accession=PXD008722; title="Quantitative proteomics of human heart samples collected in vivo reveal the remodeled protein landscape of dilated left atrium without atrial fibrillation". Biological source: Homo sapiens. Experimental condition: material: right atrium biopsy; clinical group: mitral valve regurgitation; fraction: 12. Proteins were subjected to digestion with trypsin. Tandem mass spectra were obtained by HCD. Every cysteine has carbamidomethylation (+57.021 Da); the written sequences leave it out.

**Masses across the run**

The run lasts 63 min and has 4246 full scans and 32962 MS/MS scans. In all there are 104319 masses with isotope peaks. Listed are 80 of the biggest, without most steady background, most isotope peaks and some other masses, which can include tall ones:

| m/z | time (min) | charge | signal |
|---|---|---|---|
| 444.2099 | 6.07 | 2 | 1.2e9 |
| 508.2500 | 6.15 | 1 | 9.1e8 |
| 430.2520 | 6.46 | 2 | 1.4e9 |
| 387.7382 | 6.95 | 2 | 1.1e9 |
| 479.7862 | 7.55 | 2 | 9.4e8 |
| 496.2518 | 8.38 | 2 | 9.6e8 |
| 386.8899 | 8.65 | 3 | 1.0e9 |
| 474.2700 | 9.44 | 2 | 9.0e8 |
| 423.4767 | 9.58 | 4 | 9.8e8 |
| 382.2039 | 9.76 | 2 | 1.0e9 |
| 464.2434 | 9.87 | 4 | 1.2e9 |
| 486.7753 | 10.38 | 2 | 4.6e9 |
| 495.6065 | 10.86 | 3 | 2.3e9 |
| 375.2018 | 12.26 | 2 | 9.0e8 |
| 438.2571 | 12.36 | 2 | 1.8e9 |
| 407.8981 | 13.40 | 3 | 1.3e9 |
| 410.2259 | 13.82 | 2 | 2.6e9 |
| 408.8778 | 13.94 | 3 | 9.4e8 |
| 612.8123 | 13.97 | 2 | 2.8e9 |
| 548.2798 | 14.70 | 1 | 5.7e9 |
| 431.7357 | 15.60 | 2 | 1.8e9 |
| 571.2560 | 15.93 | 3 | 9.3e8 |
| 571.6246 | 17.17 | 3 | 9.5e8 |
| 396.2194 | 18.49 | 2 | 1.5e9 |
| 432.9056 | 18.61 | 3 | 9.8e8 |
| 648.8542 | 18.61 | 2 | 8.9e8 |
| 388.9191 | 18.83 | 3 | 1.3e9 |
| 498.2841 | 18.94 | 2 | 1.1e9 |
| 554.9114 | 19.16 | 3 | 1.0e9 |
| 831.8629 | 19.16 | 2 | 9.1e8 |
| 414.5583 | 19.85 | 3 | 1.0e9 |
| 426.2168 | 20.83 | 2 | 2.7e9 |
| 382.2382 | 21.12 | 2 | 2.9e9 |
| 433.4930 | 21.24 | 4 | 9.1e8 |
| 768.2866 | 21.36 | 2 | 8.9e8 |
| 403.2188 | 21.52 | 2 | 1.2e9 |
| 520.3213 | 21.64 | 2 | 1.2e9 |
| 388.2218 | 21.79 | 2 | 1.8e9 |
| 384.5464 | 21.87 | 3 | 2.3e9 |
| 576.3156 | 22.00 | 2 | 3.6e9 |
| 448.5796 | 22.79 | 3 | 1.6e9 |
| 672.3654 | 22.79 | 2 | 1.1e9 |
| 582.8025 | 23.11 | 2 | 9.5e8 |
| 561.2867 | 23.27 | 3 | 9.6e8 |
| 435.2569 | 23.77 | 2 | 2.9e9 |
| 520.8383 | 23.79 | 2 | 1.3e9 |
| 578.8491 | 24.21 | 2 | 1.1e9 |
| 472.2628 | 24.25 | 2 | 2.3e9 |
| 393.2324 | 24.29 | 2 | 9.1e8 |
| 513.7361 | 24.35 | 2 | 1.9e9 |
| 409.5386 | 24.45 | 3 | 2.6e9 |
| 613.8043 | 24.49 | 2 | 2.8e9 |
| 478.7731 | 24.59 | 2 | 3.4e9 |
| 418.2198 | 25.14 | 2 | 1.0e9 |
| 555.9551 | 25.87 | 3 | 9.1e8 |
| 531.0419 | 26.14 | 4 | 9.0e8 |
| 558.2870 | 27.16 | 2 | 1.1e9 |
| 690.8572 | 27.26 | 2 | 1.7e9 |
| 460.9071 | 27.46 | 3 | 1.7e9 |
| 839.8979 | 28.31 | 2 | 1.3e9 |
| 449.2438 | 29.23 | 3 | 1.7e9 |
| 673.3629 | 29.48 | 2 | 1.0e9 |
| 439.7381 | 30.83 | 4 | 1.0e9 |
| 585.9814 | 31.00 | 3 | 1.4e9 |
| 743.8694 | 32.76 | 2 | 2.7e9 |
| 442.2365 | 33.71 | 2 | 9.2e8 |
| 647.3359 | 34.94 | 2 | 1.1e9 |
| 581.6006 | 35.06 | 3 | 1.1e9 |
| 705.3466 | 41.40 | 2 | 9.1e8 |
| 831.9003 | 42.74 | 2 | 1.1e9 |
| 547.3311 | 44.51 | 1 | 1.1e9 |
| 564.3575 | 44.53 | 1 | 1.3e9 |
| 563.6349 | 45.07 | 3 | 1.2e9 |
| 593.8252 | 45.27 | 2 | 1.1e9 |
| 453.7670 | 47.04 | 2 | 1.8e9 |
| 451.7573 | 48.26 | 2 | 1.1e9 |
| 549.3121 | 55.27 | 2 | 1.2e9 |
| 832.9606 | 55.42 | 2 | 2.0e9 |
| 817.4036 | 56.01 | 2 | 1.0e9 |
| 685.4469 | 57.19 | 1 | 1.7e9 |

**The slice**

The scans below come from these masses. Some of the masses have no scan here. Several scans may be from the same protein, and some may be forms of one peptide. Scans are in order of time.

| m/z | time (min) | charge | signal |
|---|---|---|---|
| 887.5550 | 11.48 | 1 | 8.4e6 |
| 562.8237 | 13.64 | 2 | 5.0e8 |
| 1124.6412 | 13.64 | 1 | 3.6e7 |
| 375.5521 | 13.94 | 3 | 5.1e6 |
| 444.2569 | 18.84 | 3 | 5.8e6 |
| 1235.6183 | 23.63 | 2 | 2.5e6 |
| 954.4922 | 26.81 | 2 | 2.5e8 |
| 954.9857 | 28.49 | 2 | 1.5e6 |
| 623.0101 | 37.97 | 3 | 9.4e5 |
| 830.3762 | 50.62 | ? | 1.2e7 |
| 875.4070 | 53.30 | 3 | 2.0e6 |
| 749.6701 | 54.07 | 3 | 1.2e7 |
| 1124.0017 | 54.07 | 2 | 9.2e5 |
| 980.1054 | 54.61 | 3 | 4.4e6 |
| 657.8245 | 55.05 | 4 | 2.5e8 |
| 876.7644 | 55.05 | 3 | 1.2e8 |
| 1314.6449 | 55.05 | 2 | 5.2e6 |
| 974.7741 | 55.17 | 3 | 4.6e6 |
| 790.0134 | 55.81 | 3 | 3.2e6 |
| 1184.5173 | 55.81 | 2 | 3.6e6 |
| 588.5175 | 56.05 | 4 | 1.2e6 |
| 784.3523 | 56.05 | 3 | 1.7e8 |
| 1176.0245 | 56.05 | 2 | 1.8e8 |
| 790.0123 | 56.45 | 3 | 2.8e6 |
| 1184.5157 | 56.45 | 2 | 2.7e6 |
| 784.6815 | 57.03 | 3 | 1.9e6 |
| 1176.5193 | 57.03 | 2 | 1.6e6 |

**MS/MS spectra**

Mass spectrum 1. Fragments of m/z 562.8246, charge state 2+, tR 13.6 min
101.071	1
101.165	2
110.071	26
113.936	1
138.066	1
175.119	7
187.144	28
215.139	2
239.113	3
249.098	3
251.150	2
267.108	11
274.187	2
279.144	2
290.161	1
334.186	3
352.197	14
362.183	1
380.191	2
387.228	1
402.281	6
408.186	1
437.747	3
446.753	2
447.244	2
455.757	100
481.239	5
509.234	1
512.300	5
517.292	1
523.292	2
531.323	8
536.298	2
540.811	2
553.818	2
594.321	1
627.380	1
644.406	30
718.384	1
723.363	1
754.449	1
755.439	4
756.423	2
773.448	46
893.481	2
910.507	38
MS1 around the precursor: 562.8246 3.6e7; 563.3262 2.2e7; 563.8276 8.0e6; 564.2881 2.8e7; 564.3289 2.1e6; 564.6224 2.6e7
Identified fragments: {"455.757": "y7 2+", "773.448": "y6", "910.507": "y7", "644.406": "y5", "187.144": "a2", "110.071": "immonium H", "352.197": "b3", "267.108": "internal HE", "531.323": "y4", "175.119": "y1", "402.281": "y3", "512.300": "y8 2+", "481.239": "b4", "755.439": "y6-H2O", "334.186": "b3-H2O", "239.113": "internal HE-CO", "249.098": "internal HE-H2O", "446.753": "y7-H2O 2+", "215.139": "b2", "553.818": "parent-H2O 2+", "447.244": "y7-NH3 2+", "756.423": "y6-NH3", "274.187": "y2", "893.481": "y7-NH3", "251.150": "internal IH", "380.191": "internal IHE", "509.234": "internal HELE", "362.183": "b6 2+", "723.363": "b6", "594.321": "b5", "627.380": "y5-NH3", "387.228": "y6 2+"}
Ranking: {"TIHELEKVR": "99%"}

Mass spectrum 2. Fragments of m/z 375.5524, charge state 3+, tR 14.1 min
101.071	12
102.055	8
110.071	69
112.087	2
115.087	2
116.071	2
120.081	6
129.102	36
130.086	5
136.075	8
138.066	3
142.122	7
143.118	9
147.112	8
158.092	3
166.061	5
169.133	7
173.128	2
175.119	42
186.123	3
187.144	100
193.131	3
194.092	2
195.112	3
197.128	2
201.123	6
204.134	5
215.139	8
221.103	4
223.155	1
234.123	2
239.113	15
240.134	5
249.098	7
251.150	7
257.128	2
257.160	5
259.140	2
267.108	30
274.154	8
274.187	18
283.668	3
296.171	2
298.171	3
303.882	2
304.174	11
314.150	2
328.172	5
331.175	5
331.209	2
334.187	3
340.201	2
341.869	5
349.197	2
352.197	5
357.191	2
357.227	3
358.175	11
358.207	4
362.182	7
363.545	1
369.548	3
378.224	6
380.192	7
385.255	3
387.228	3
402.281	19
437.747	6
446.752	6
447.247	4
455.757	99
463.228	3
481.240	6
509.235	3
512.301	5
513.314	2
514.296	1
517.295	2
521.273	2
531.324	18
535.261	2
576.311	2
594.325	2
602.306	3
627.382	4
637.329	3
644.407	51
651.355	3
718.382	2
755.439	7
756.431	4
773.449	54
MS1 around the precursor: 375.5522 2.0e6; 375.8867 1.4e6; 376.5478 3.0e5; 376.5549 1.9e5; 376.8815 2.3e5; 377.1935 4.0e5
The same neutral mass as scan 1, in a different charge state. Recurring here: that scan's y2, y3, y4, y5, y6, y6 2+, y7 2+ and y8 2+.
Identified fragments: {"187.144": "a2", "455.757": "y7 2+", "110.071": "immonium H", "773.449": "y6", "644.407": "y5", "175.119": "y1", "267.108": "internal HE", "402.281": "y3", "274.187": "y2", "531.324": "y4", "239.113": "internal HE-CO", "304.174": "y7 3+", "215.139": "b2", "102.055": "immonium E", "249.098": "internal HE-H2O", "755.439": "y6-H2O", "362.182": "internal IHE-H2O", "380.192": "internal IHE", "251.150": "internal IH", "446.752": "y7-H2O 2+", "378.224": "y6-H2O 2+", "481.240": "b4", "352.197": "b3", "512.301": "y8 2+", "257.160": "y2-NH3", "341.869": "y8 3+", "627.382": "y5-NH3", "447.247": "y7-NH3 2+", "158.092": "y1-NH3", "463.228": "b4-H2O", "387.228": "y6 2+", "334.187": "b3-H2O", "193.131": "y3-NH3 2+", "369.548": "parent-H2O 3+", "509.235": "internal HELE", "385.255": "y3-NH3", "576.311": "b5-H2O", "197.128": "b2-H2O", "594.325": "b5", "513.314": "y4-H2O", "112.087": "immonium R-NH3", "223.155": "internal IH-CO", "514.296": "y4-NH3"}
Ranking: {"TIHELEKVR": "99%"}

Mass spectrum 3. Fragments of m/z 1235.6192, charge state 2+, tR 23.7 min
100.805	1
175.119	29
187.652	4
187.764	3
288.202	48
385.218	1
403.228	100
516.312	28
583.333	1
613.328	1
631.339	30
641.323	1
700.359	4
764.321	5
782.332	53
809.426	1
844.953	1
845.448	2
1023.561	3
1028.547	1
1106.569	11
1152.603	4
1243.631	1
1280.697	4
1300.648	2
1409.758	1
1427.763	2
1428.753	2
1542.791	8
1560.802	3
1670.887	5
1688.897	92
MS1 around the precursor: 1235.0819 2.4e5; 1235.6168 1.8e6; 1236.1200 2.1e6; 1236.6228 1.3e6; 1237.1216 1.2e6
Identified fragments: none made
Ranking: none found

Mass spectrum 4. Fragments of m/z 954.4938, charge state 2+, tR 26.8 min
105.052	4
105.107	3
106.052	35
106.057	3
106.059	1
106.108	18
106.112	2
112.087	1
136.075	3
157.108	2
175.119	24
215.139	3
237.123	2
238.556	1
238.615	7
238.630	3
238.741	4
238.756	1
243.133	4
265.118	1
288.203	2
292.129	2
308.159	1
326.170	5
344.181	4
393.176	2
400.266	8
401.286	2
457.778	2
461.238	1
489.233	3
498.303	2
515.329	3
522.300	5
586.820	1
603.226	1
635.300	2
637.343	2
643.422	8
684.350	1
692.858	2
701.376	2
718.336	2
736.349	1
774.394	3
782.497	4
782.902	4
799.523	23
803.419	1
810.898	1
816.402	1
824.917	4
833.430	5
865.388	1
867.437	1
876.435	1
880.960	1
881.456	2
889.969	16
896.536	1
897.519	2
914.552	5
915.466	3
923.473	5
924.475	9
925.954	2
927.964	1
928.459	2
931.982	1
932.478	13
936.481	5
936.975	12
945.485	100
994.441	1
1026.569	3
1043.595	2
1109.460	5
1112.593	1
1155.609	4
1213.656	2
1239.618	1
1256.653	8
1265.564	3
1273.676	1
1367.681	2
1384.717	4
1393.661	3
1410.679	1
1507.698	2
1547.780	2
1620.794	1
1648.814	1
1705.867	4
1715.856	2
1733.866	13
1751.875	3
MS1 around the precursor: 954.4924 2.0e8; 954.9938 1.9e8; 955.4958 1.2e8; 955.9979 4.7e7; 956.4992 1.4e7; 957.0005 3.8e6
Identified fragments: {"945.485": "parent-H2O 2+", "175.119": "y1", "799.523": "y6", "889.969": "y14 2+", "1733.866": "b14", "1256.653": "y10-NH3", "643.422": "y5", "1109.460": "b9", "326.170": "b3-H2O", "833.430": "y13 2+", "914.552": "y7", "522.300": "y8 2+", "824.917": "y13-NH3 2+", "1705.867": "a14", "782.902": "y12 2+", "344.181": "b3", "1384.717": "y11-NH3", "243.133": "b2", "782.497": "y6-NH3", "1155.609": "y9-NH3", "515.329": "y4", "215.139": "a2", "1265.564": "b10", "1026.569": "y8-NH3", "489.233": "b4-H2O", "774.394": "y12-NH3 2+", "1393.661": "b11", "136.075": "immonium Y", "1043.595": "y8", "897.519": "y7-NH3", "457.778": "y7 2+", "635.300": "b5", "1547.780": "y12-NH3", "637.343": "y10 2+", "288.203": "y2", "692.858": "y11-NH3 2+", "393.176": "internal TYQ", "701.376": "y11 2+", "157.108": "y1-H2O", "1507.698": "b12", "292.129": "internal YQ", "498.303": "y4-NH3", "401.286": "y3", "237.123": "internal TY-CO", "718.336": "b6-H2O", "1715.856": "b14-H2O", "881.456": "y14-NH3 2+", "810.898": "b13 2+", "1620.794": "b13", "994.441": "b8", "867.437": "b14 2+", "736.349": "b6", "112.087": "immonium R-NH3", "1648.814": "y13-NH3", "586.820": "y9 2+", "265.118": "internal TY", "880.960": "y14-H2O 2+", "896.536": "y7-H2O", "1273.676": "y10", "865.388": "b7"}
Ranking: {"ELTYQTEEDRKNILR": "50%", "ELTYQTEEDRKNLLR": "50%"}

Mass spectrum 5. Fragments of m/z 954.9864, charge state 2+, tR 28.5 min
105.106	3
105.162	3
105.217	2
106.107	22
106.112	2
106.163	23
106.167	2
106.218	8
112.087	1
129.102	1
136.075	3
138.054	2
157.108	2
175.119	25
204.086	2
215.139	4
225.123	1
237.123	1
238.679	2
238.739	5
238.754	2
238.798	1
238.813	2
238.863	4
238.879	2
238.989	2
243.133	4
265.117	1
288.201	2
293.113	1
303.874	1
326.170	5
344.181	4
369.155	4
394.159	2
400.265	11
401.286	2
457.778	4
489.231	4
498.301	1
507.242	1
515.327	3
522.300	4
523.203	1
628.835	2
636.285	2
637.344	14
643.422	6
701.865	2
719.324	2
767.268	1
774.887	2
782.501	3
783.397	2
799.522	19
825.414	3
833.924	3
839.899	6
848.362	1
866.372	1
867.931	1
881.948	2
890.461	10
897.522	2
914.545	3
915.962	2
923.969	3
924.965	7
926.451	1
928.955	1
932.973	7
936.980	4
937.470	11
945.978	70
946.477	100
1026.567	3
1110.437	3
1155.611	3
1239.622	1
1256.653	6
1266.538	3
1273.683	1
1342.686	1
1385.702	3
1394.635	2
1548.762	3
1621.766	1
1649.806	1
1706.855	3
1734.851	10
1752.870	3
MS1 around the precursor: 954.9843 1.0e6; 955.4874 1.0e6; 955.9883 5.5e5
Identified fragments: {"946.477": "parent-NH3 2+", "945.978": "parent-H2O 2+", "175.119": "y1", "799.522": "y6", "637.344": "y10 2+", "890.461": "y14 2+", "1734.851": "b14", "643.422": "y5", "1256.653": "y10-NH3", "326.170": "b3-H2O", "522.300": "y8 2+", "215.139": "a2", "457.778": "y7 2+", "344.181": "b3", "489.231": "b4-H2O", "243.133": "b2", "1110.437": "b9", "515.327": "y4", "1548.762": "y12-NH3", "825.414": "y13-NH3 2+", "914.545": "y7", "1266.538": "b10", "136.075": "immonium Y", "1385.702": "y11-NH3", "1706.855": "a14", "1026.567": "y8-NH3", "833.924": "y13 2+", "782.501": "y6-NH3", "1155.611": "y9-NH3", "394.159": "internal TYQ[+0.9840]", "774.887": "y12-NH3 2+", "288.201": "y2", "636.285": "b5", "783.397": "y12 2+", "881.948": "y14-NH3 2+", "157.108": "y1-H2O", "401.286": "y3", "1394.635": "b11", "719.324": "b6-H2O", "628.835": "y10-NH3 2+", "897.522": "y7-NH3", "701.865": "y11 2+", "498.301": "y4-NH3", "1649.806": "y13-NH3", "225.123": "b2-H2O", "237.123": "internal TY-CO", "866.372": "b7", "848.362": "b7-H2O", "112.087": "immonium R-NH3", "867.931": "b14 2+", "293.113": "internal YQ[+0.9840]", "265.117": "internal TY", "523.203": "internal YQ[+0.9840]TE", "1621.766": "b13", "1273.683": "y10", "507.242": "b4"}
Ranking: {"ELTYQ[+0.9840]TEEDRKNILR": "50%", "ELTYQ[+0.9840]TEEDRKNLLR": "50%"}

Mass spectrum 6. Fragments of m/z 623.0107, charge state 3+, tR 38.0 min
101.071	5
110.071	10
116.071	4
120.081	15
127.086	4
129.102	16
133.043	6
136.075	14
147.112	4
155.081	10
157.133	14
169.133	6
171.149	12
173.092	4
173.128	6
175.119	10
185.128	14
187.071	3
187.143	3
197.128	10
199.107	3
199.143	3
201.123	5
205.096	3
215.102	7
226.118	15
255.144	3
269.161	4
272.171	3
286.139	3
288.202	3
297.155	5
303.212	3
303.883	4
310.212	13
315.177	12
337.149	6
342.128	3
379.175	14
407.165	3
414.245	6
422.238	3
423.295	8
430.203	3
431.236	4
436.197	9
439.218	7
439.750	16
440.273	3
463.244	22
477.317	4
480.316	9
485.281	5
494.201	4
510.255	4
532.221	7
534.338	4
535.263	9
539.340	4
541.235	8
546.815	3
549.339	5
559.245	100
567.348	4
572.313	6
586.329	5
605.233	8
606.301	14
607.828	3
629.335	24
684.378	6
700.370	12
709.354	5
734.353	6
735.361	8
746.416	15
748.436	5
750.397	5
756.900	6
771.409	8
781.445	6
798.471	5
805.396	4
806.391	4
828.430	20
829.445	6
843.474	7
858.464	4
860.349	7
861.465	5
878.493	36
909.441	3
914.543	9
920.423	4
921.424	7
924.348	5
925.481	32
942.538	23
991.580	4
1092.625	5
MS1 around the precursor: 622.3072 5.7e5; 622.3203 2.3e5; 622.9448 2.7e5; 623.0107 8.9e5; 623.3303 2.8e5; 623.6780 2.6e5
Identified fragments: {"925.481": "y11", "629.335": "y7", "942.538": "b9", "463.244": "y11 2+", "828.430": "y10", "226.118": "internal PGA", "746.416": "b7", "700.370": "y8", "110.071": "immonium H", "175.119": "y1", "914.543": "a9", "771.409": "y9", "843.474": "b8", "572.313": "y6", "414.245": "y4", "485.281": "y5", "297.155": "internal PGAA", "477.317": "b4", "534.338": "b5", "255.144": "y2-NH3", "272.171": "y2", "422.238": "b8 2+", "407.165": "internal HGPD"}
Ranking: {"LLLHGPDPVPGAAGSAAAPR": "99%"}

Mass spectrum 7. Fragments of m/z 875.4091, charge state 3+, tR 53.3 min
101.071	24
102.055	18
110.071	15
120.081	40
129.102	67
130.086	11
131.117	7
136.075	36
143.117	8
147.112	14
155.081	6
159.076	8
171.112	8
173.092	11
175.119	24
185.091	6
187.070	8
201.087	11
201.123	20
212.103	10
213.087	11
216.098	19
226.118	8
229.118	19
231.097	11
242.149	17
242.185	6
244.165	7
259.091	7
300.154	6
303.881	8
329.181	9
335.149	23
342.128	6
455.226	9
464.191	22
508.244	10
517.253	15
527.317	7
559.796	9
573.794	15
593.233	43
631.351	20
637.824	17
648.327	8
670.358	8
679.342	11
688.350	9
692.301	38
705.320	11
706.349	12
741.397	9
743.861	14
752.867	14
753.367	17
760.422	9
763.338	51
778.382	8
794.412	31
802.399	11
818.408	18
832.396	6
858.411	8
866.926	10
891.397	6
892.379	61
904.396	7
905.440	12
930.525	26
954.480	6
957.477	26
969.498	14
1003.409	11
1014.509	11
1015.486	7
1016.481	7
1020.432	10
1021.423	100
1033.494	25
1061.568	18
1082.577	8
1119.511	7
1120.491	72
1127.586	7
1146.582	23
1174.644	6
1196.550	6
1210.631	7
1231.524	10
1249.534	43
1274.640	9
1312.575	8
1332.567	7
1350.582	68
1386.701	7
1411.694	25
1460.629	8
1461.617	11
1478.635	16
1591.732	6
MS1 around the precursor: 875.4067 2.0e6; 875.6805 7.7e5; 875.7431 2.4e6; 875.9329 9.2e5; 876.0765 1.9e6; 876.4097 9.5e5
Identified fragments: {"1021.423": "y8", "1120.491": "y9", "1350.582": "y11", "129.102": "b2 2+", "892.379": "y7", "763.338": "y6", "1249.534": "y10", "593.233": "y4", "692.301": "y5", "1033.494": "b9", "175.119": "y1", "101.071": "immonium Q", "335.149": "y2", "1146.582": "b10", "464.191": "y3", "201.123": "internal LS", "229.118": "internal DL", "216.098": "internal SQ", "102.055": "immonium E", "818.408": "b7", "637.824": "b11 2+", "242.149": "internal QL", "753.367": "b13 2+ isotope", "1478.635": "y12", "573.794": "b10 2+", "517.253": "b9 2+", "743.861": "b13-H2O 2+", "752.867": "b13 2+", "969.498": "b9-CH4SO", "905.440": "b8", "1003.409": "y8-H2O", "173.092": "internal EA-CO", "213.087": "internal TE-H2O", "1461.617": "y12-NH3", "802.399": "b14 2+", "231.097": "internal TE", "679.342": "b12-H2O 2+", "705.320": "b6", "201.087": "internal EA", "1231.524": "y10-H2O", "866.926": "b15 2+", "508.244": "b9-H2O 2+", "1274.640": "b11", "688.350": "b12 2+", "329.181": "internal LSQ", "1460.629": "y12-H2O", "171.112": "internal AV", "1082.577": "b10-CH4SO", "143.117": "internal AV-CO", "858.411": "b15-NH3 2+", "159.076": "internal DA-CO", "187.070": "internal DA", "1016.481": "b9-H2O isotope", "1332.567": "y11-H2O", "1015.486": "b9-H2O", "259.091": "internal EE", "1591.732": "y13", "300.154": "internal ADL"}
Ranking: {"KKM[+15.9949]DADLSQLQTEVEEAVQ[+0.9840]ECR": "99%"}

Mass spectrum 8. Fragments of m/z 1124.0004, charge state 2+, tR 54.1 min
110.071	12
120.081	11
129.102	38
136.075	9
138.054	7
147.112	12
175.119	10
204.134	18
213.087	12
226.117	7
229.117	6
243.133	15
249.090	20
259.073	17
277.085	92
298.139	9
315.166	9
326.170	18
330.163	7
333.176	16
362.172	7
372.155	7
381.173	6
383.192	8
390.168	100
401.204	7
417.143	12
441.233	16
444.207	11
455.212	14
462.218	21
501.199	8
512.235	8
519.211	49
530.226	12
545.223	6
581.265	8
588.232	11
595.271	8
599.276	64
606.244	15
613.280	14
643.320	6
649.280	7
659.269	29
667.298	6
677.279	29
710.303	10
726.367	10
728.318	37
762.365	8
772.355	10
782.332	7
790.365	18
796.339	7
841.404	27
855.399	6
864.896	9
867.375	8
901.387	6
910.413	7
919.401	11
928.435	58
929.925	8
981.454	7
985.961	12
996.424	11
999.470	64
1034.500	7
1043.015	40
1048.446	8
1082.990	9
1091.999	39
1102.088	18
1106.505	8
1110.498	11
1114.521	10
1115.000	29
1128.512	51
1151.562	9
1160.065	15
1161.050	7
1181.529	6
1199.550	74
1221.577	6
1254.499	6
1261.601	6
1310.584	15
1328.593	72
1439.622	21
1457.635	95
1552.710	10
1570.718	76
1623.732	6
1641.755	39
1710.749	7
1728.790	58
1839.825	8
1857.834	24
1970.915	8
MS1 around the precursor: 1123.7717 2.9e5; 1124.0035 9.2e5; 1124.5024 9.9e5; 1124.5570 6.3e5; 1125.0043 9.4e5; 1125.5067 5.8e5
Identified fragments: {"390.168": "b3", "1457.635": "y13", "277.085": "b2", "1570.718": "y14", "1199.550": "y11", "1328.593": "y12", "999.470": "y9", "599.276": "y5", "1728.790": "y16", "928.435": "y8", "1128.512": "y10", "519.211": "b4", "1641.755": "y15", "1091.999": "parent-CH4SO 2+", "129.102": "y1-H2O", "728.318": "y6", "1115.000": "parent-H2O 2+", "659.269": "b6-H2O", "677.279": "b6", "841.404": "y7", "1857.834": "y17", "462.218": "y4", "1439.622": "y13-H2O", "249.090": "a2", "790.365": "b7", "326.170": "b3-CH4SO", "204.134": "y2", "259.073": "b2-H2O", "333.176": "y3", "243.133": "internal EL", "1310.584": "y12-H2O", "606.244": "b5", "613.280": "b6-CH4SO", "455.212": "b4-CH4SO", "985.961": "y18 2+", "110.071": "immonium H", "147.112": "y1", "213.087": "b2-CH4SO", "919.401": "b8", "1110.498": "y10-H2O", "444.207": "y4-H2O", "588.232": "b5-H2O", "772.355": "b7-H2O", "1552.710": "y14-H2O", "726.367": "b7-CH4SO", "710.303": "y6-H2O", "315.166": "y3-H2O", "864.896": "y16 2+", "1048.446": "b9", "501.199": "b4-H2O", "581.265": "y5-H2O", "1839.825": "y17-H2O", "762.365": "a7", "1970.915": "y18", "401.204": "internal LQ[+0.9840]SA", "372.155": "b3-H2O", "649.280": "a6", "362.172": "a3", "330.163": "internal LQ[+0.9840]S", "981.454": "y9-H2O", "901.387": "b8-H2O", "1181.529": "y11-H2O", "1623.732": "y15-H2O"}
Ranking: {"M[+15.9949]ELQ[+0.9840]SALEEAEASLEHEEGK": "99%"}

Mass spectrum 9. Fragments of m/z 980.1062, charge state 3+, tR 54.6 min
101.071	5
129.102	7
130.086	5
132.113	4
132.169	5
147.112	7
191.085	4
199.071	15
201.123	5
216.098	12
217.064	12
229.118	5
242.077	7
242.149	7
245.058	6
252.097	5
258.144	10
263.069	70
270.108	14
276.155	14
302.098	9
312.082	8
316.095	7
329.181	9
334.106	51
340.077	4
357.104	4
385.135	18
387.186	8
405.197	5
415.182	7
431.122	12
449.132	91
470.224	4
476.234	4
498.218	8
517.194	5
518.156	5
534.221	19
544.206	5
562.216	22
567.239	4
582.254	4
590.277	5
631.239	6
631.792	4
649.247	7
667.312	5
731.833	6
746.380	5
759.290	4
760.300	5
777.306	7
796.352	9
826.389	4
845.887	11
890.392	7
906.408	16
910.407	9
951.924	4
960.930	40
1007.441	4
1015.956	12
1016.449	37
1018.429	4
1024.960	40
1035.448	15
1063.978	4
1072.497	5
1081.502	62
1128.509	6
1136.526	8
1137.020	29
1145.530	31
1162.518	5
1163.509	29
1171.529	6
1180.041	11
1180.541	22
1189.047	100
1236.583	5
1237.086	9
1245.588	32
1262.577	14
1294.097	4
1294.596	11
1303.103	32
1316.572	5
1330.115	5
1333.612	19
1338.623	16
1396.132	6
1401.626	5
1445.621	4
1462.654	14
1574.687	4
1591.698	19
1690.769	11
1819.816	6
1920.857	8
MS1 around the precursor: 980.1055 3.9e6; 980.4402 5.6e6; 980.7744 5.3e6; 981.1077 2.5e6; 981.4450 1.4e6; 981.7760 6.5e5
Identified fragments: {"1189.047": "y20 2+", "449.132": "b4", "263.069": "b2", "1081.502": "y18 2+", "334.106": "b3", "1024.960": "y17 2+", "960.930": "y16 2+", "1016.449": "y17-NH3 2+", "1245.588": "y21 2+", "1303.103": "y22 2+", "1145.530": "y19 2+", "1163.509": "y9", "1137.020": "y19-NH3 2+", "562.216": "b5", "1180.541": "y20-NH3 2+", "1591.698": "y13", "534.221": "a5", "1333.612": "y11", "385.135": "b4-CH4SO", "1338.623": "y23 2+", "906.408": "y7", "1035.448": "y8", "199.071": "b2-CH4SO", "1262.577": "y10", "276.155": "y2", "1462.654": "y12", "270.108": "b3-CH4SO", "1015.956": "y17-H2O 2+", "431.122": "b4-H2O", "216.098": "internal SQ", "845.887": "y14 2+", "1180.041": "y20-H2O 2+", "1690.769": "y14", "1294.596": "y22-NH3 2+", "258.144": "y2-H2O", "302.098": "internal DAD", "1237.086": "y21-NH3 2+", "796.352": "y13 2+", "329.181": "internal LSQ", "910.407": "y15 2+", "498.218": "b5-CH4SO", "1136.526": "y19-H2O 2+", "387.186": "y3-H2O", "1920.857": "y16", "649.247": "b6", "129.102": "y1-H2O", "415.182": "internal DADL", "890.392": "b8", "147.112": "y1", "316.095": "b3-H2O", "242.149": "internal QL", "777.306": "b7", "631.239": "b6-H2O", "245.058": "b2-H2O", "731.833": "y12 2+", "1819.816": "y15", "1396.132": "y24 2+", "405.197": "y3", "201.123": "internal LS", "1072.497": "y18-H2O 2+", "590.277": "y5", "101.071": "immonium Q", "130.086": "y1-NH3", "544.206": "b5-H2O", "229.118": "internal DL", "746.380": "y6", "1236.583": "y21-H2O 2+", "1330.115": "y23-NH3 2+", "667.312": "y11 2+", "1018.429": "y8-NH3", "476.234": "y4", "1445.621": "y12-NH3", "759.290": "b7-H2O", "951.924": "y16-H2O 2+", "1294.097": "y22-H2O 2+", "631.792": "y10 2+", "582.254": "y9 2+", "826.389": "b8-CH4SO"}
Ranking: {"M[+15.9949]DADLSQLQTEVEEAVQECRNAEEK": "99%"}

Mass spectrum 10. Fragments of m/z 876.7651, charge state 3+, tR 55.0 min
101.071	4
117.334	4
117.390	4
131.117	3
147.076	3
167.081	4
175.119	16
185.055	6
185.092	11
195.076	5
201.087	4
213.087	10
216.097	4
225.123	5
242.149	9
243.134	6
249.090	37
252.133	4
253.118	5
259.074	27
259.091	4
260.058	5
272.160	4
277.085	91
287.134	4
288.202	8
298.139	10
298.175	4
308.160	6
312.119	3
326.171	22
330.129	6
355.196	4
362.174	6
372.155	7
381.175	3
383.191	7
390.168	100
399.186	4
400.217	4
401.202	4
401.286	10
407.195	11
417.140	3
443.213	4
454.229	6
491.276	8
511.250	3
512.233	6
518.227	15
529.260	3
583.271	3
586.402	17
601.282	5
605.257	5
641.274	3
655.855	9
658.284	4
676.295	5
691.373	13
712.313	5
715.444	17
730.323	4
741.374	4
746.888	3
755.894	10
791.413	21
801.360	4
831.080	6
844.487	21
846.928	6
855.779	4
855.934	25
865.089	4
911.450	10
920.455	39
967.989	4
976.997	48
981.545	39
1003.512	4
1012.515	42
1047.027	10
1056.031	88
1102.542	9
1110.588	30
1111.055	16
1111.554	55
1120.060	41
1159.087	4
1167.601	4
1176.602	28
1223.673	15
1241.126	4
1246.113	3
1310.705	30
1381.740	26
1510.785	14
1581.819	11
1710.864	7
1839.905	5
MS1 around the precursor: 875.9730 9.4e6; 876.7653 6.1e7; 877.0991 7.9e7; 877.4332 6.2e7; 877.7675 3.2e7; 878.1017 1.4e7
Relative to scan 8, this peptide measures about 381.29 Da heavier. Shared peaks include that scan's b2 and b3. Moved by the same mass, divided by the ion's charge: that scan's y18 2+ to 1176.602 (y21 2+ here).
Identified fragments: {"390.168": "b3", "277.085": "b2", "1056.031": "y19 2+", "1111.554": "y20-NH3 2+", "976.997": "y17 2+", "1012.515": "y18 2+", "1120.060": "y20 2+", "981.545": "y8", "920.455": "y16 2+", "249.090": "a2", "1310.705": "y11", "1110.588": "y9", "1176.602": "y21 2+", "259.074": "b2-H2O", "1381.740": "y12", "855.934": "y15 2+", "326.171": "b3-CH4SO", "791.413": "y14 2+", "844.487": "y7", "586.402": "y5", "715.444": "y6", "175.119": "y1", "1111.055": "y20-H2O 2+", "1223.673": "y10", "518.227": "b4", "1510.785": "y13", "691.373": "y12 2+", "1581.819": "y14", "911.450": "y16-H2O 2+", "755.894": "y13 2+", "401.286": "y3", "213.087": "b2-CH4SO", "1047.027": "y19-H2O 2+", "242.149": "internal LQ", "655.855": "y11 2+", "491.276": "y8 2+", "288.202": "y2", "372.155": "b3-H2O", "1710.864": "y15", "243.134": "internal EL", "846.928": "y15-H2O 2+", "330.129": "internal EEA", "454.229": "b4-CH4SO", "362.174": "a3", "605.257": "b5", "676.295": "b6", "225.123": "internal EL-H2O", "1839.905": "y16", "259.091": "internal EE", "272.160": "internal SAL", "1167.601": "y21-H2O 2+", "287.134": "internal QSA", "201.087": "internal EA", "1003.512": "y18-H2O 2+", "400.217": "internal LQSA", "658.284": "b6-H2O", "216.097": "internal QS", "443.213": "internal ALEE", "1241.126": "y22 2+", "967.989": "y17-H2O 2+", "101.071": "immonium Q", "401.202": "internal SALE", "312.119": "internal EEA-H2O", "746.888": "y13-H2O 2+"}
Ranking: {"M[+15.9949]ELQSALEEAEASLEHEEGKILR": "99%"}

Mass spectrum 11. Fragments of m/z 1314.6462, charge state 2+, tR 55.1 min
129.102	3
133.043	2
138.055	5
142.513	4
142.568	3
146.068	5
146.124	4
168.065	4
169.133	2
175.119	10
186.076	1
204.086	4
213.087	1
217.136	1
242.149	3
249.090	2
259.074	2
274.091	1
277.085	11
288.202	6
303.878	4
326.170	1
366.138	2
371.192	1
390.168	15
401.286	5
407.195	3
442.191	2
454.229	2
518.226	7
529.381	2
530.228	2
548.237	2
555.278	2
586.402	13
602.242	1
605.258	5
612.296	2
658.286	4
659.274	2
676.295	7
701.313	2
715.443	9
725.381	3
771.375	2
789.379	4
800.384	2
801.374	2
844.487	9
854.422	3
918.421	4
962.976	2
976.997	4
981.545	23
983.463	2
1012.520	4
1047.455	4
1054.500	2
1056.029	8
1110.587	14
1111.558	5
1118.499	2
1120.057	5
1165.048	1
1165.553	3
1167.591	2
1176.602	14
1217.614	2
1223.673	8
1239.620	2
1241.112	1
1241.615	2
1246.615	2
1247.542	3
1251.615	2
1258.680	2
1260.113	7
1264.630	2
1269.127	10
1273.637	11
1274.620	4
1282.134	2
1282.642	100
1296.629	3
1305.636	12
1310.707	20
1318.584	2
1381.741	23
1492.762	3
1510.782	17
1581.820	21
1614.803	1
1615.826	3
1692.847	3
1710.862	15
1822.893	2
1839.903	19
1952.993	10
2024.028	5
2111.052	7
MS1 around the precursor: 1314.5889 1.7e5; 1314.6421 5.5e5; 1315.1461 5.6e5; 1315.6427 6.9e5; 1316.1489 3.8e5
The same neutral mass as scan 10, at another charge and at about the same time. Recurring here: scan 10's y14, y15, y16, y17 2+, y18 2+, y19 2+, y20 2+ and y21 2+.
Identified fragments: {"1282.642": "parent-CH4SO 2+", "1381.741": "y12", "981.545": "y8", "1581.820": "y14", "1310.707": "y11", "1839.903": "y16", "1510.782": "y13", "1710.862": "y15", "390.168": "b3", "1110.587": "y9", "1176.602": "y21 2+", "586.402": "y5", "1305.636": "parent-H2O 2+", "277.085": "b2", "175.119": "y1", "1952.993": "y17", "715.443": "y6", "844.487": "y7", "1223.673": "y10", "1056.029": "y19 2+", "2111.052": "y19", "518.226": "b4", "676.295": "b6", "288.202": "y2", "1111.558": "y20-NH3 2+", "1120.057": "y20 2+", "2024.028": "y18", "401.286": "y3", "605.258": "b5", "976.997": "y17 2+", "658.286": "b6-H2O", "1012.520": "y18 2+", "789.379": "b7", "1047.455": "b9", "918.421": "b8", "1247.542": "b11", "854.422": "b8-CH4SO", "725.381": "b7-CH4SO", "242.149": "internal LQ", "1692.847": "y15-H2O", "1492.762": "y13-H2O", "612.296": "b6-CH4SO", "1167.591": "y21-H2O 2+", "454.229": "b4-CH4SO", "771.375": "b7-H2O", "659.274": "b6-NH3", "983.463": "b9-CH4SO", "1318.584": "b12", "529.381": "y4", "1822.893": "y16-NH3", "249.090": "a2", "259.074": "b2-H2O", "1054.500": "b10-CH4SO", "1118.499": "b10", "371.192": "internal ELQ", "326.170": "b3-CH4SO", "213.087": "b2-CH4SO"}
Ranking: {"M[+15.9949]ELQSALEEAEASLEHEEGKILR": "99%"}

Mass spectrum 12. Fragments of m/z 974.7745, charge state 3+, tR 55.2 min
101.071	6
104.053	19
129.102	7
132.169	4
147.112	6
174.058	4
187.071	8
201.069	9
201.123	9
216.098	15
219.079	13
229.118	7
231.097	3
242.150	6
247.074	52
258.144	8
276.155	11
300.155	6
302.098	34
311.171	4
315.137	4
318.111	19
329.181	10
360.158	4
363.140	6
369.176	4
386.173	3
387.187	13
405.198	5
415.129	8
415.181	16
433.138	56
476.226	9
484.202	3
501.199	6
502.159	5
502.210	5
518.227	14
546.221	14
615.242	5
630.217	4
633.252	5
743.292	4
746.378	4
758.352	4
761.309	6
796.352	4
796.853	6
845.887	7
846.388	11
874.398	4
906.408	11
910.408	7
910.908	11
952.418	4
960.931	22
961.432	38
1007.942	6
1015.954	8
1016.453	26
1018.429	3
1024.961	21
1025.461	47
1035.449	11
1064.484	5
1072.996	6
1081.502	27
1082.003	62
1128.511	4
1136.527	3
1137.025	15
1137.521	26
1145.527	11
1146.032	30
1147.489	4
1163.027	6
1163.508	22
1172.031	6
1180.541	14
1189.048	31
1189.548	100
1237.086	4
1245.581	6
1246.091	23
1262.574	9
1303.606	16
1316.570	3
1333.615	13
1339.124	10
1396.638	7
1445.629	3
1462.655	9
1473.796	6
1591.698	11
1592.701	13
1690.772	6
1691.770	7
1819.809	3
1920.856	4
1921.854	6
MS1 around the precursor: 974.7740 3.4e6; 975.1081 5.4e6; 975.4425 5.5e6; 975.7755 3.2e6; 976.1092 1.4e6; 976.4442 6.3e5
Relative to scan 9, the neutral mass is about 16.00 Da lighter. The peaks in common include that scan's y15 2+, y16, y16 2+, y17 2+, y18 2+, y19 2+, y20 2+ and y21 2+. Shifted by that mass: scan 9's b2 to 247.074, b3 to 318.111, b4 to 433.138, b5 to 546.221, b6 to 633.252.
Identified fragments: {"1082.003": "y18 2+ isotope", "433.138": "b4", "247.074": "b2", "1025.461": "y17 2+ isotope", "961.432": "y16 2+ isotope", "302.098": "internal DAD", "1189.048": "y20 2+", "1081.502": "y18 2+", "1016.453": "y17-NH3 2+", "1137.521": "y19-NH3 2+ isotope", "1163.508": "y9", "960.931": "y16 2+", "1024.961": "y17 2+", "104.053": "immonium M", "318.111": "b3", "415.181": "internal DADL", "1137.025": "y19-NH3 2+", "216.098": "internal SQ", "518.227": "y8 2+", "1180.541": "y20-NH3 2+", "546.221": "b5", "1333.615": "y11", "219.079": "a2", "1592.701": "y13 isotope", "387.187": "y3-H2O", "276.155": "y2", "1145.527": "y19 2+", "910.908": "y15 2+ isotope", "846.388": "y14 2+ isotope", "906.408": "y7", "1591.698": "y13", "1035.449": "y8", "329.181": "internal LSQ", "1262.574": "y10", "201.123": "internal LS", "1462.655": "y12", "187.071": "internal DA", "258.144": "y2-H2O", "415.129": "b4-H2O", "1015.954": "y17-H2O 2+", "229.118": "internal DL", "1691.770": "y14 isotope", "845.887": "y14 2+", "129.102": "y1-H2O", "910.408": "y15 2+", "1072.996": "y18-NH3 2+", "242.150": "internal QL", "1245.581": "y21 2+", "300.155": "internal ADL", "796.853": "y13 2+ isotope", "1921.854": "y16 isotope", "101.071": "immonium Q", "1690.772": "y14", "761.309": "b7", "147.112": "y1", "633.252": "b6", "615.242": "b6-H2O", "405.198": "y3", "796.352": "y13 2+", "746.378": "y6", "952.418": "y16-NH3 2+", "874.398": "b8", "1920.856": "y16", "1237.086": "y21-NH3 2+", "311.171": "internal LSQ-H2O", "1819.809": "y15", "1136.527": "y19-H2O 2+", "231.097": "internal TE", "1018.429": "y8-NH3", "1445.629": "y12-NH3"}
Ranking: {"MDADLSQLQTEVEEAVQECRNAEEK": "99%"}

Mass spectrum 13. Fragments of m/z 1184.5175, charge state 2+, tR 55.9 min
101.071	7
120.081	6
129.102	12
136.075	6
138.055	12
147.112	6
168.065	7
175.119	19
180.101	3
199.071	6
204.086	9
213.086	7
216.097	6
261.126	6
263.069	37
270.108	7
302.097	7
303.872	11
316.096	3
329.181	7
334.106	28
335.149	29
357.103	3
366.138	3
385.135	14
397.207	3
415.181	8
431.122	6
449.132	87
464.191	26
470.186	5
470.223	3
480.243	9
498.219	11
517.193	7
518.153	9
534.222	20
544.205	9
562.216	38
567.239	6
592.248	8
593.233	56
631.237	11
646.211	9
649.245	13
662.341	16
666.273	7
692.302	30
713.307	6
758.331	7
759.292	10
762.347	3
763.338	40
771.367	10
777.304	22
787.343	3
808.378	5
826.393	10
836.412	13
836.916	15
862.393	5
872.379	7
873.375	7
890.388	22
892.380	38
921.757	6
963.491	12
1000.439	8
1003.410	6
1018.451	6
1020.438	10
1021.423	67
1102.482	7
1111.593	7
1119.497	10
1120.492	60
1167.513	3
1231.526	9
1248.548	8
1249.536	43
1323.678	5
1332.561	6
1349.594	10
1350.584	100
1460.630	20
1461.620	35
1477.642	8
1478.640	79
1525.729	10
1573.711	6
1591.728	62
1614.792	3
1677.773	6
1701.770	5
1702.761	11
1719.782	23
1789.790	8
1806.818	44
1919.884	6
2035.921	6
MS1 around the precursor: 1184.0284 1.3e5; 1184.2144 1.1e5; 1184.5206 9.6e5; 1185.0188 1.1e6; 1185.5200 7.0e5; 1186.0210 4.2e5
Compared with scan 7, this peptide measures about 256.19 Da lighter. Recurring here: that scan's y6, y7, y8, y9, y10, y11, y12 and y13. Moved by the same mass: that scan's b6 to 449.132 (b4 here), b7 to 562.216 (b5 here), b8 to 649.245 (b6 here), b9 to 777.304 (b7 here), b10 to 890.388 (b8 here).
Identified fragments: {"1350.584": "y11", "449.132": "b4", "1478.640": "y12", "1021.423": "y8", "1591.728": "y13", "1120.492": "y9", "593.233": "y4", "1806.818": "y15", "1249.536": "y10", "763.338": "y6", "562.216": "b5", "892.380": "y7", "263.069": "b2", "1461.620": "y12-NH3", "692.302": "y5", "335.149": "y2", "334.106": "b3", "464.191": "y3", "1719.782": "y14", "777.304": "b7", "890.388": "b8", "1460.630": "y12-H2O", "534.222": "a5", "175.119": "y1", "385.135": "b4-CH4SO", "649.245": "b6", "631.237": "b6-H2O", "498.219": "b5-CH4SO", "1702.761": "y14-NH3", "759.292": "b7-H2O", "1119.497": "b10", "826.393": "b8-CH4SO", "544.205": "b5-H2O", "1248.548": "b11", "1000.439": "b9-H2O", "1789.790": "y15-NH3", "415.181": "internal DADL", "329.181": "internal LSQ", "302.097": "internal DAD", "101.071": "immonium Q", "872.379": "b8-H2O", "270.108": "b3-CH4SO", "1573.711": "y13-H2O", "216.097": "internal SQ", "431.122": "b4-H2O", "1919.884": "y16", "713.307": "b7-CH4SO", "1018.451": "b9", "1003.410": "y8-H2O", "1332.561": "y11-H2O", "199.071": "b2-CH4SO", "1701.770": "y14-H2O", "862.393": "a8", "316.096": "b3-H2O"}
Ranking: {"M[+15.9949]DADLSQLQTEVEEAVQ[+0.9840]ECR": "99%"}

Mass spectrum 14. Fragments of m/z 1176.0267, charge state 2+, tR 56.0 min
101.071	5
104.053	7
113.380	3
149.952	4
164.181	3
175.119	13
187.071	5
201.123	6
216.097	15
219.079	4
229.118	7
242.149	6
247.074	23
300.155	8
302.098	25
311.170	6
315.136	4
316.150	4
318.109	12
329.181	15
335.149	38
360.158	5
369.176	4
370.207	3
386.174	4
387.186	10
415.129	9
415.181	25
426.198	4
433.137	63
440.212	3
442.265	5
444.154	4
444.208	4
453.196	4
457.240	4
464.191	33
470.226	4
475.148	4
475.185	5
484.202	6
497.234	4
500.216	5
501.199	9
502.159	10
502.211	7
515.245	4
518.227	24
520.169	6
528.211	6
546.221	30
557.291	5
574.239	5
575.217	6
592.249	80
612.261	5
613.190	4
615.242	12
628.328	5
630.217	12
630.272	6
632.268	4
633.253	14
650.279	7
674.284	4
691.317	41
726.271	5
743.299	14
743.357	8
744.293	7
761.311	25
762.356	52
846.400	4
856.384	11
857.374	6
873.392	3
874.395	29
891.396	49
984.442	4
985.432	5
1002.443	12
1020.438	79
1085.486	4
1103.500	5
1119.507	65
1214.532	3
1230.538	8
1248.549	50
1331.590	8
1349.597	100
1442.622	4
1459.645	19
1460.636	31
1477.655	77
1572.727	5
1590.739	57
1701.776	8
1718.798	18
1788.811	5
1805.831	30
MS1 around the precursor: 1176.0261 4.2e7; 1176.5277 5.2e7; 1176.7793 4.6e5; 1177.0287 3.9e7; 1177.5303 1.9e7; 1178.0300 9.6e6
Compared with scan 12, the neutral mass is about 571.26 Da lighter. The peaks in common include that scan's b2, b3, b4, b5, b6, b7 and b8. Moved by the same mass: scan 12's y6 to 175.119 (y1 here), y7 to 335.149 (y2 here), y8 to 464.191 (y3 here), y9 to 592.249 (y4 here), y10 to 691.317 (y5 here).
Identified fragments: {"1349.597": "y11", "592.249": "y4", "1020.438": "y8", "1477.655": "y12", "1119.507": "y9", "433.137": "b4", "1590.739": "y13", "762.356": "y6", "1248.549": "y10", "891.396": "y7", "691.317": "y5", "335.149": "y2", "464.191": "y3", "1460.636": "y12-H2O isotope", "1805.831": "y15", "546.221": "b5", "874.395": "b8", "761.311": "b7", "302.098": "internal DAD", "415.181": "internal DADL", "518.227": "a5", "247.074": "b2", "1459.645": "y12-H2O", "1718.798": "y14", "329.181": "internal LSQ", "216.097": "internal SQ", "633.253": "b6", "743.299": "b7-H2O", "175.119": "y1", "318.109": "b3", "615.242": "b6-H2O", "856.384": "b8-H2O", "387.186": "internal ADLS", "415.129": "b4-H2O", "1701.776": "y14-NH3", "1230.538": "y10-H2O", "300.155": "internal ADL", "104.053": "immonium M", "229.118": "internal DL", "575.217": "y4-NH3", "857.374": "b8-NH3", "311.170": "internal LSQ-H2O", "201.123": "internal LS", "242.149": "internal QL", "528.211": "b5-H2O", "574.239": "y4-H2O", "442.265": "internal LSQL", "1788.811": "y15-NH3", "1572.727": "y13-H2O", "1103.500": "b10", "985.432": "b9-NH3", "187.071": "internal DA", "101.071": "immonium Q", "219.079": "a2", "984.442": "b9-H2O", "444.208": "internal DLSQ", "457.240": "internal SQLQ", "1085.486": "b10-H2O", "674.284": "y5-NH3", "316.150": "internal DLS", "846.400": "a8", "1214.532": "b11-H2O", "370.207": "internal QLQ", "873.392": "y7-H2O"}
Ranking: {"MDADLSQLQTEVEEAVQECR": "99%"}

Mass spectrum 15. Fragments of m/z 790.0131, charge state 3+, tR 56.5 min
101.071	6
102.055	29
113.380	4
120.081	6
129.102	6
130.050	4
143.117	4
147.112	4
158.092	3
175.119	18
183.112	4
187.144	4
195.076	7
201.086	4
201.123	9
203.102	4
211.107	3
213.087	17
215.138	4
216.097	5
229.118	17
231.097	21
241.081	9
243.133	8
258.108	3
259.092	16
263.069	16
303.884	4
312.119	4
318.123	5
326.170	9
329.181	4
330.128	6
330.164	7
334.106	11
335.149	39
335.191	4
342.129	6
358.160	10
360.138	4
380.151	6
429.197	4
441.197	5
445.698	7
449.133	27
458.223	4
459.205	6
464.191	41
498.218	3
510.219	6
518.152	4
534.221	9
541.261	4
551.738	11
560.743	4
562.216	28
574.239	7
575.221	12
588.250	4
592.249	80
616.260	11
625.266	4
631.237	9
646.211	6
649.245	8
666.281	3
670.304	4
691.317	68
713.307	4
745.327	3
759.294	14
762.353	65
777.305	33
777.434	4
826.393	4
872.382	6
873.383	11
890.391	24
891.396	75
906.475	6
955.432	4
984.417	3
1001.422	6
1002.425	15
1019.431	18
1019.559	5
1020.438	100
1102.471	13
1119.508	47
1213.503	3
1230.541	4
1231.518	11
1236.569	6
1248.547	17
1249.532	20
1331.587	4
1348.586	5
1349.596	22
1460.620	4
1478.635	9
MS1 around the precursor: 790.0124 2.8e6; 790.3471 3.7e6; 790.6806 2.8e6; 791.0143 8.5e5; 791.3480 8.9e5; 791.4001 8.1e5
Same neutral mass as scan 13, in a different charge state. A modification may sit on another residue here, which would move the fragments between the two sites. Shared peaks include scan 13's b5, b6, b7, b8, y1, y2, y3 and y12.
Identified fragments: {"1020.438": "y8", "592.249": "y4", "891.396": "y7", "691.317": "y5", "762.353": "y6", "1119.508": "y9", "464.191": "y3", "335.149": "y2", "777.305": "b7", "102.055": "immonium E", "562.216": "b5", "449.133": "b4", "890.391": "b8", "1349.596": "y11", "231.097": "internal Q[+0.9840]T", "1249.532": "b11", "1019.431": "b9", "175.119": "y1", "213.087": "internal Q[+0.9840]T-H2O", "229.118": "internal DL", "1248.547": "y10", "259.092": "internal EE", "263.069": "b2", "759.294": "b7-H2O", "1102.471": "b10-H2O", "575.221": "y4-NH3", "1231.518": "b11-H2O", "551.738": "y9-NH3 2+", "334.106": "b3", "616.260": "y10-NH3 2+", "358.160": "internal EVE", "201.123": "internal LS", "631.237": "b6-H2O", "1478.635": "y12", "241.081": "internal EE-H2O", "534.221": "a5", "649.245": "b6", "243.133": "internal LQ[+0.9840]", "330.164": "internal TEV", "574.239": "y4-H2O", "872.382": "b8-H2O", "101.071": "immonium Q", "459.205": "internal Q[+0.9840]TEV", "1001.422": "b9-H2O", "342.129": "internal Q[+0.9840]TE-H2O", "330.128": "internal EEA", "318.123": "y2-NH3", "216.097": "internal SQ", "1348.586": "b12", "203.102": "internal Q[+0.9840]T-CO", "1230.541": "y10-H2O", "713.307": "b7-CH4SO", "312.119": "internal EEA-H2O", "215.138": "internal LQ[+0.9840]-CO", "360.138": "internal Q[+0.9840]TE", "826.393": "b8-CH4SO", "201.086": "internal EA", "458.223": "internal SQLQ[+0.9840]", "329.181": "internal LSQ", "429.197": "internal VEEA", "955.432": "b9-CH4SO", "183.112": "internal LS-H2O", "745.327": "y6-NH3", "498.218": "b5-CH4SO", "258.108": "internal QE", "158.092": "y1-NH3"}
Ranking: {"M[+15.9949]DADLSQLQ[+0.9840]TEVEEAVQECR": "99%"}

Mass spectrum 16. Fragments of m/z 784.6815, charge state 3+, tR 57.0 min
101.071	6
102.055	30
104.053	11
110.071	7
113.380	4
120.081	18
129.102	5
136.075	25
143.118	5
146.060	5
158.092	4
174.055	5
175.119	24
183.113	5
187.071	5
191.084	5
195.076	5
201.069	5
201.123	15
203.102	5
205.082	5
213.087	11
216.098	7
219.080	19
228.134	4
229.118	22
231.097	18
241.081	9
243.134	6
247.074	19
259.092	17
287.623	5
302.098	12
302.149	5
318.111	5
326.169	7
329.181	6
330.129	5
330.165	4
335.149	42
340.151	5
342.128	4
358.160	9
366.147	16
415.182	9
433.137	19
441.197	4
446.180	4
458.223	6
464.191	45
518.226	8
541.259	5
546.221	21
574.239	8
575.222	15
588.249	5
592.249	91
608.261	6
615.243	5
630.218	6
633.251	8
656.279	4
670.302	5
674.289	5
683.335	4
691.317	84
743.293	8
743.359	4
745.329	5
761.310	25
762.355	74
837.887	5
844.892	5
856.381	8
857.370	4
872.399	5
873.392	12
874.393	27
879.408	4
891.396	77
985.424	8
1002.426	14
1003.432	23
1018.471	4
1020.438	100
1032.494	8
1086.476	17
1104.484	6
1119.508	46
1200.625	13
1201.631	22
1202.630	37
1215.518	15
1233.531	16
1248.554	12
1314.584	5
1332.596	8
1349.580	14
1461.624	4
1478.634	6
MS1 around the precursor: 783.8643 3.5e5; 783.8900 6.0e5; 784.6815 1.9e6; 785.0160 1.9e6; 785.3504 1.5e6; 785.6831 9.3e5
Against scan 14, this peptide measures about 0.98 Da heavier. The peaks in common include scan 14's y3, y4, y5, y6, y7, y8, y9 and y10. Moved by the same mass: that scan's b10 to 1104.484, y12 to 1478.634.
Identified fragments: {"1020.438": "y8", "592.249": "y4", "691.317": "y5", "891.396": "y7", "762.355": "y6", "1119.508": "y9", "464.191": "y3", "335.149": "y2", "102.055": "immonium E", "874.393": "b8", "761.310": "b7", "175.119": "y1", "1003.432": "b9", "229.118": "internal DL", "546.221": "b5", "219.080": "a2", "247.074": "b2", "433.137": "b4", "231.097": "internal Q[+0.9840]T", "1086.476": "b10-H2O", "259.092": "internal EE", "1233.531": "b11", "1215.518": "b11-H2O", "575.222": "y4-NH3", "201.123": "internal LS", "1002.426": "y8-H2O", "302.098": "internal DAD", "873.392": "y7-H2O", "1248.554": "y10", "213.087": "internal Q[+0.9840]T-H2O", "104.053": "immonium M", "415.182": "internal DADL", "358.160": "internal EVE", "241.081": "internal EE-H2O", "633.251": "b6", "574.239": "y4-H2O", "1332.596": "b12", "518.226": "a5", "985.424": "b9-H2O", "856.381": "b8-H2O", "216.098": "internal SQ", "1104.484": "b10", "458.223": "internal SQLQ[+0.9840]", "329.181": "internal LSQ", "1478.634": "y12", "101.071": "immonium Q", "243.134": "internal LQ[+0.9840]", "745.329": "y6-NH3", "183.113": "internal LS-H2O", "287.623": "y4-H2O 2+", "615.243": "b6-H2O", "330.129": "internal EEA", "318.111": "b3", "203.102": "internal Q[+0.9840]T-CO", "340.151": "internal EVE-H2O", "1314.584": "b12-H2O", "674.289": "y5-NH3", "187.071": "internal DA", "228.134": "internal VQ", "330.165": "internal TEV", "158.092": "y1-NH3", "446.180": "y3-H2O", "857.370": "b8-NH3"}
Ranking: {"MDADLSQLQ[+0.9840]TEVEEAVQECR": "99%"}

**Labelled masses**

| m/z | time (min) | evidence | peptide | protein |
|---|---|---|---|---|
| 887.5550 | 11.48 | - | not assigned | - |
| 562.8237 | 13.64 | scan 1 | TIHELEKVR | MYH7 |
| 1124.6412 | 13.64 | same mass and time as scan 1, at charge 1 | TIHELEKVR | MYH7 |
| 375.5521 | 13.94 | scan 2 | TIHELEKVR | MYH7 |
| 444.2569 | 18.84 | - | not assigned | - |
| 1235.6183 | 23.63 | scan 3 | not assigned | - |
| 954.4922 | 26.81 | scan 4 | ELTYQTEEDRKNILR (I or L uncertain) | MYH7 (or a close relative) |
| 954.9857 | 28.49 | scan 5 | ELTYQ[+0.9840]TEEDRKNILR (I or L uncertain) | MYH7 (or a close relative) |
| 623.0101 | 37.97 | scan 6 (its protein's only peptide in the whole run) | LLLHGPDPVPGAAGSAAAPR | OTUD1 (rests on one peptide) |
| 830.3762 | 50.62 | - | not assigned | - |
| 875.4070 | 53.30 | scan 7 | KKM[+15.9949]DADLSQLQTEVEEAVQ[+0.9840]ECR | MYH7 |
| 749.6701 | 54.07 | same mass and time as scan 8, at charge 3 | M[+15.9949]ELQ[+0.9840]SALEEAEASLEHEEGK | MYH7 |
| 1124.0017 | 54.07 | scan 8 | M[+15.9949]ELQ[+0.9840]SALEEAEASLEHEEGK | MYH7 |
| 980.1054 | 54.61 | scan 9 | M[+15.9949]DADLSQLQTEVEEAVQECRNAEEK | MYH7 |
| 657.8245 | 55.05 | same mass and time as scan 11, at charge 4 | M[+15.9949]ELQSALEEAEASLEHEEGKILR | MYH7 |
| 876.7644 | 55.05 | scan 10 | M[+15.9949]ELQSALEEAEASLEHEEGKILR | MYH7 |
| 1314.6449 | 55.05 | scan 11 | M[+15.9949]ELQSALEEAEASLEHEEGKILR | MYH7 |
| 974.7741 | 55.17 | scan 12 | MDADLSQLQTEVEEAVQECRNAEEK | MYH7 |
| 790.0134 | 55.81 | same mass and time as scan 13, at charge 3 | M[+15.9949]DADLSQLQTEVEEAVQ[+0.9840]ECR | MYH7 |
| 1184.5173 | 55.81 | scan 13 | M[+15.9949]DADLSQLQTEVEEAVQ[+0.9840]ECR | MYH7 |
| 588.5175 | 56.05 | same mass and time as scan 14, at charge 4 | MDADLSQLQTEVEEAVQECR | MYH7 |
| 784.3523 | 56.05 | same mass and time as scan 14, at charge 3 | MDADLSQLQTEVEEAVQECR | MYH7 |
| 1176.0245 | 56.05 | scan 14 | MDADLSQLQTEVEEAVQECR | MYH7 |
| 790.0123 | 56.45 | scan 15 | M[+15.9949]DADLSQLQ[+0.9840]TEVEEAVQECR | MYH7 |
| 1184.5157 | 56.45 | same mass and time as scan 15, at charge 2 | M[+15.9949]DADLSQLQ[+0.9840]TEVEEAVQECR | MYH7 |
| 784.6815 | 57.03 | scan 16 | MDADLSQLQ[+0.9840]TEVEEAVQECR | MYH7 |
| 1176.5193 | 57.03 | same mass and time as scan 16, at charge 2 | MDADLSQLQ[+0.9840]TEVEEAVQECR | MYH7 |

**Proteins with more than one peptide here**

- Scans 1, 2, 4, 5, 7, 8, 9, 10, 11, 12, 13, 14, 15 and 16: 7 peptides of Myosin-7 (MYH7, P12883). These scans cover residues 1522-1530, 1538-1560, 1728-1754 and 1849-1863 of its 1935 residues. 1 of the peptides could also come from a close relative.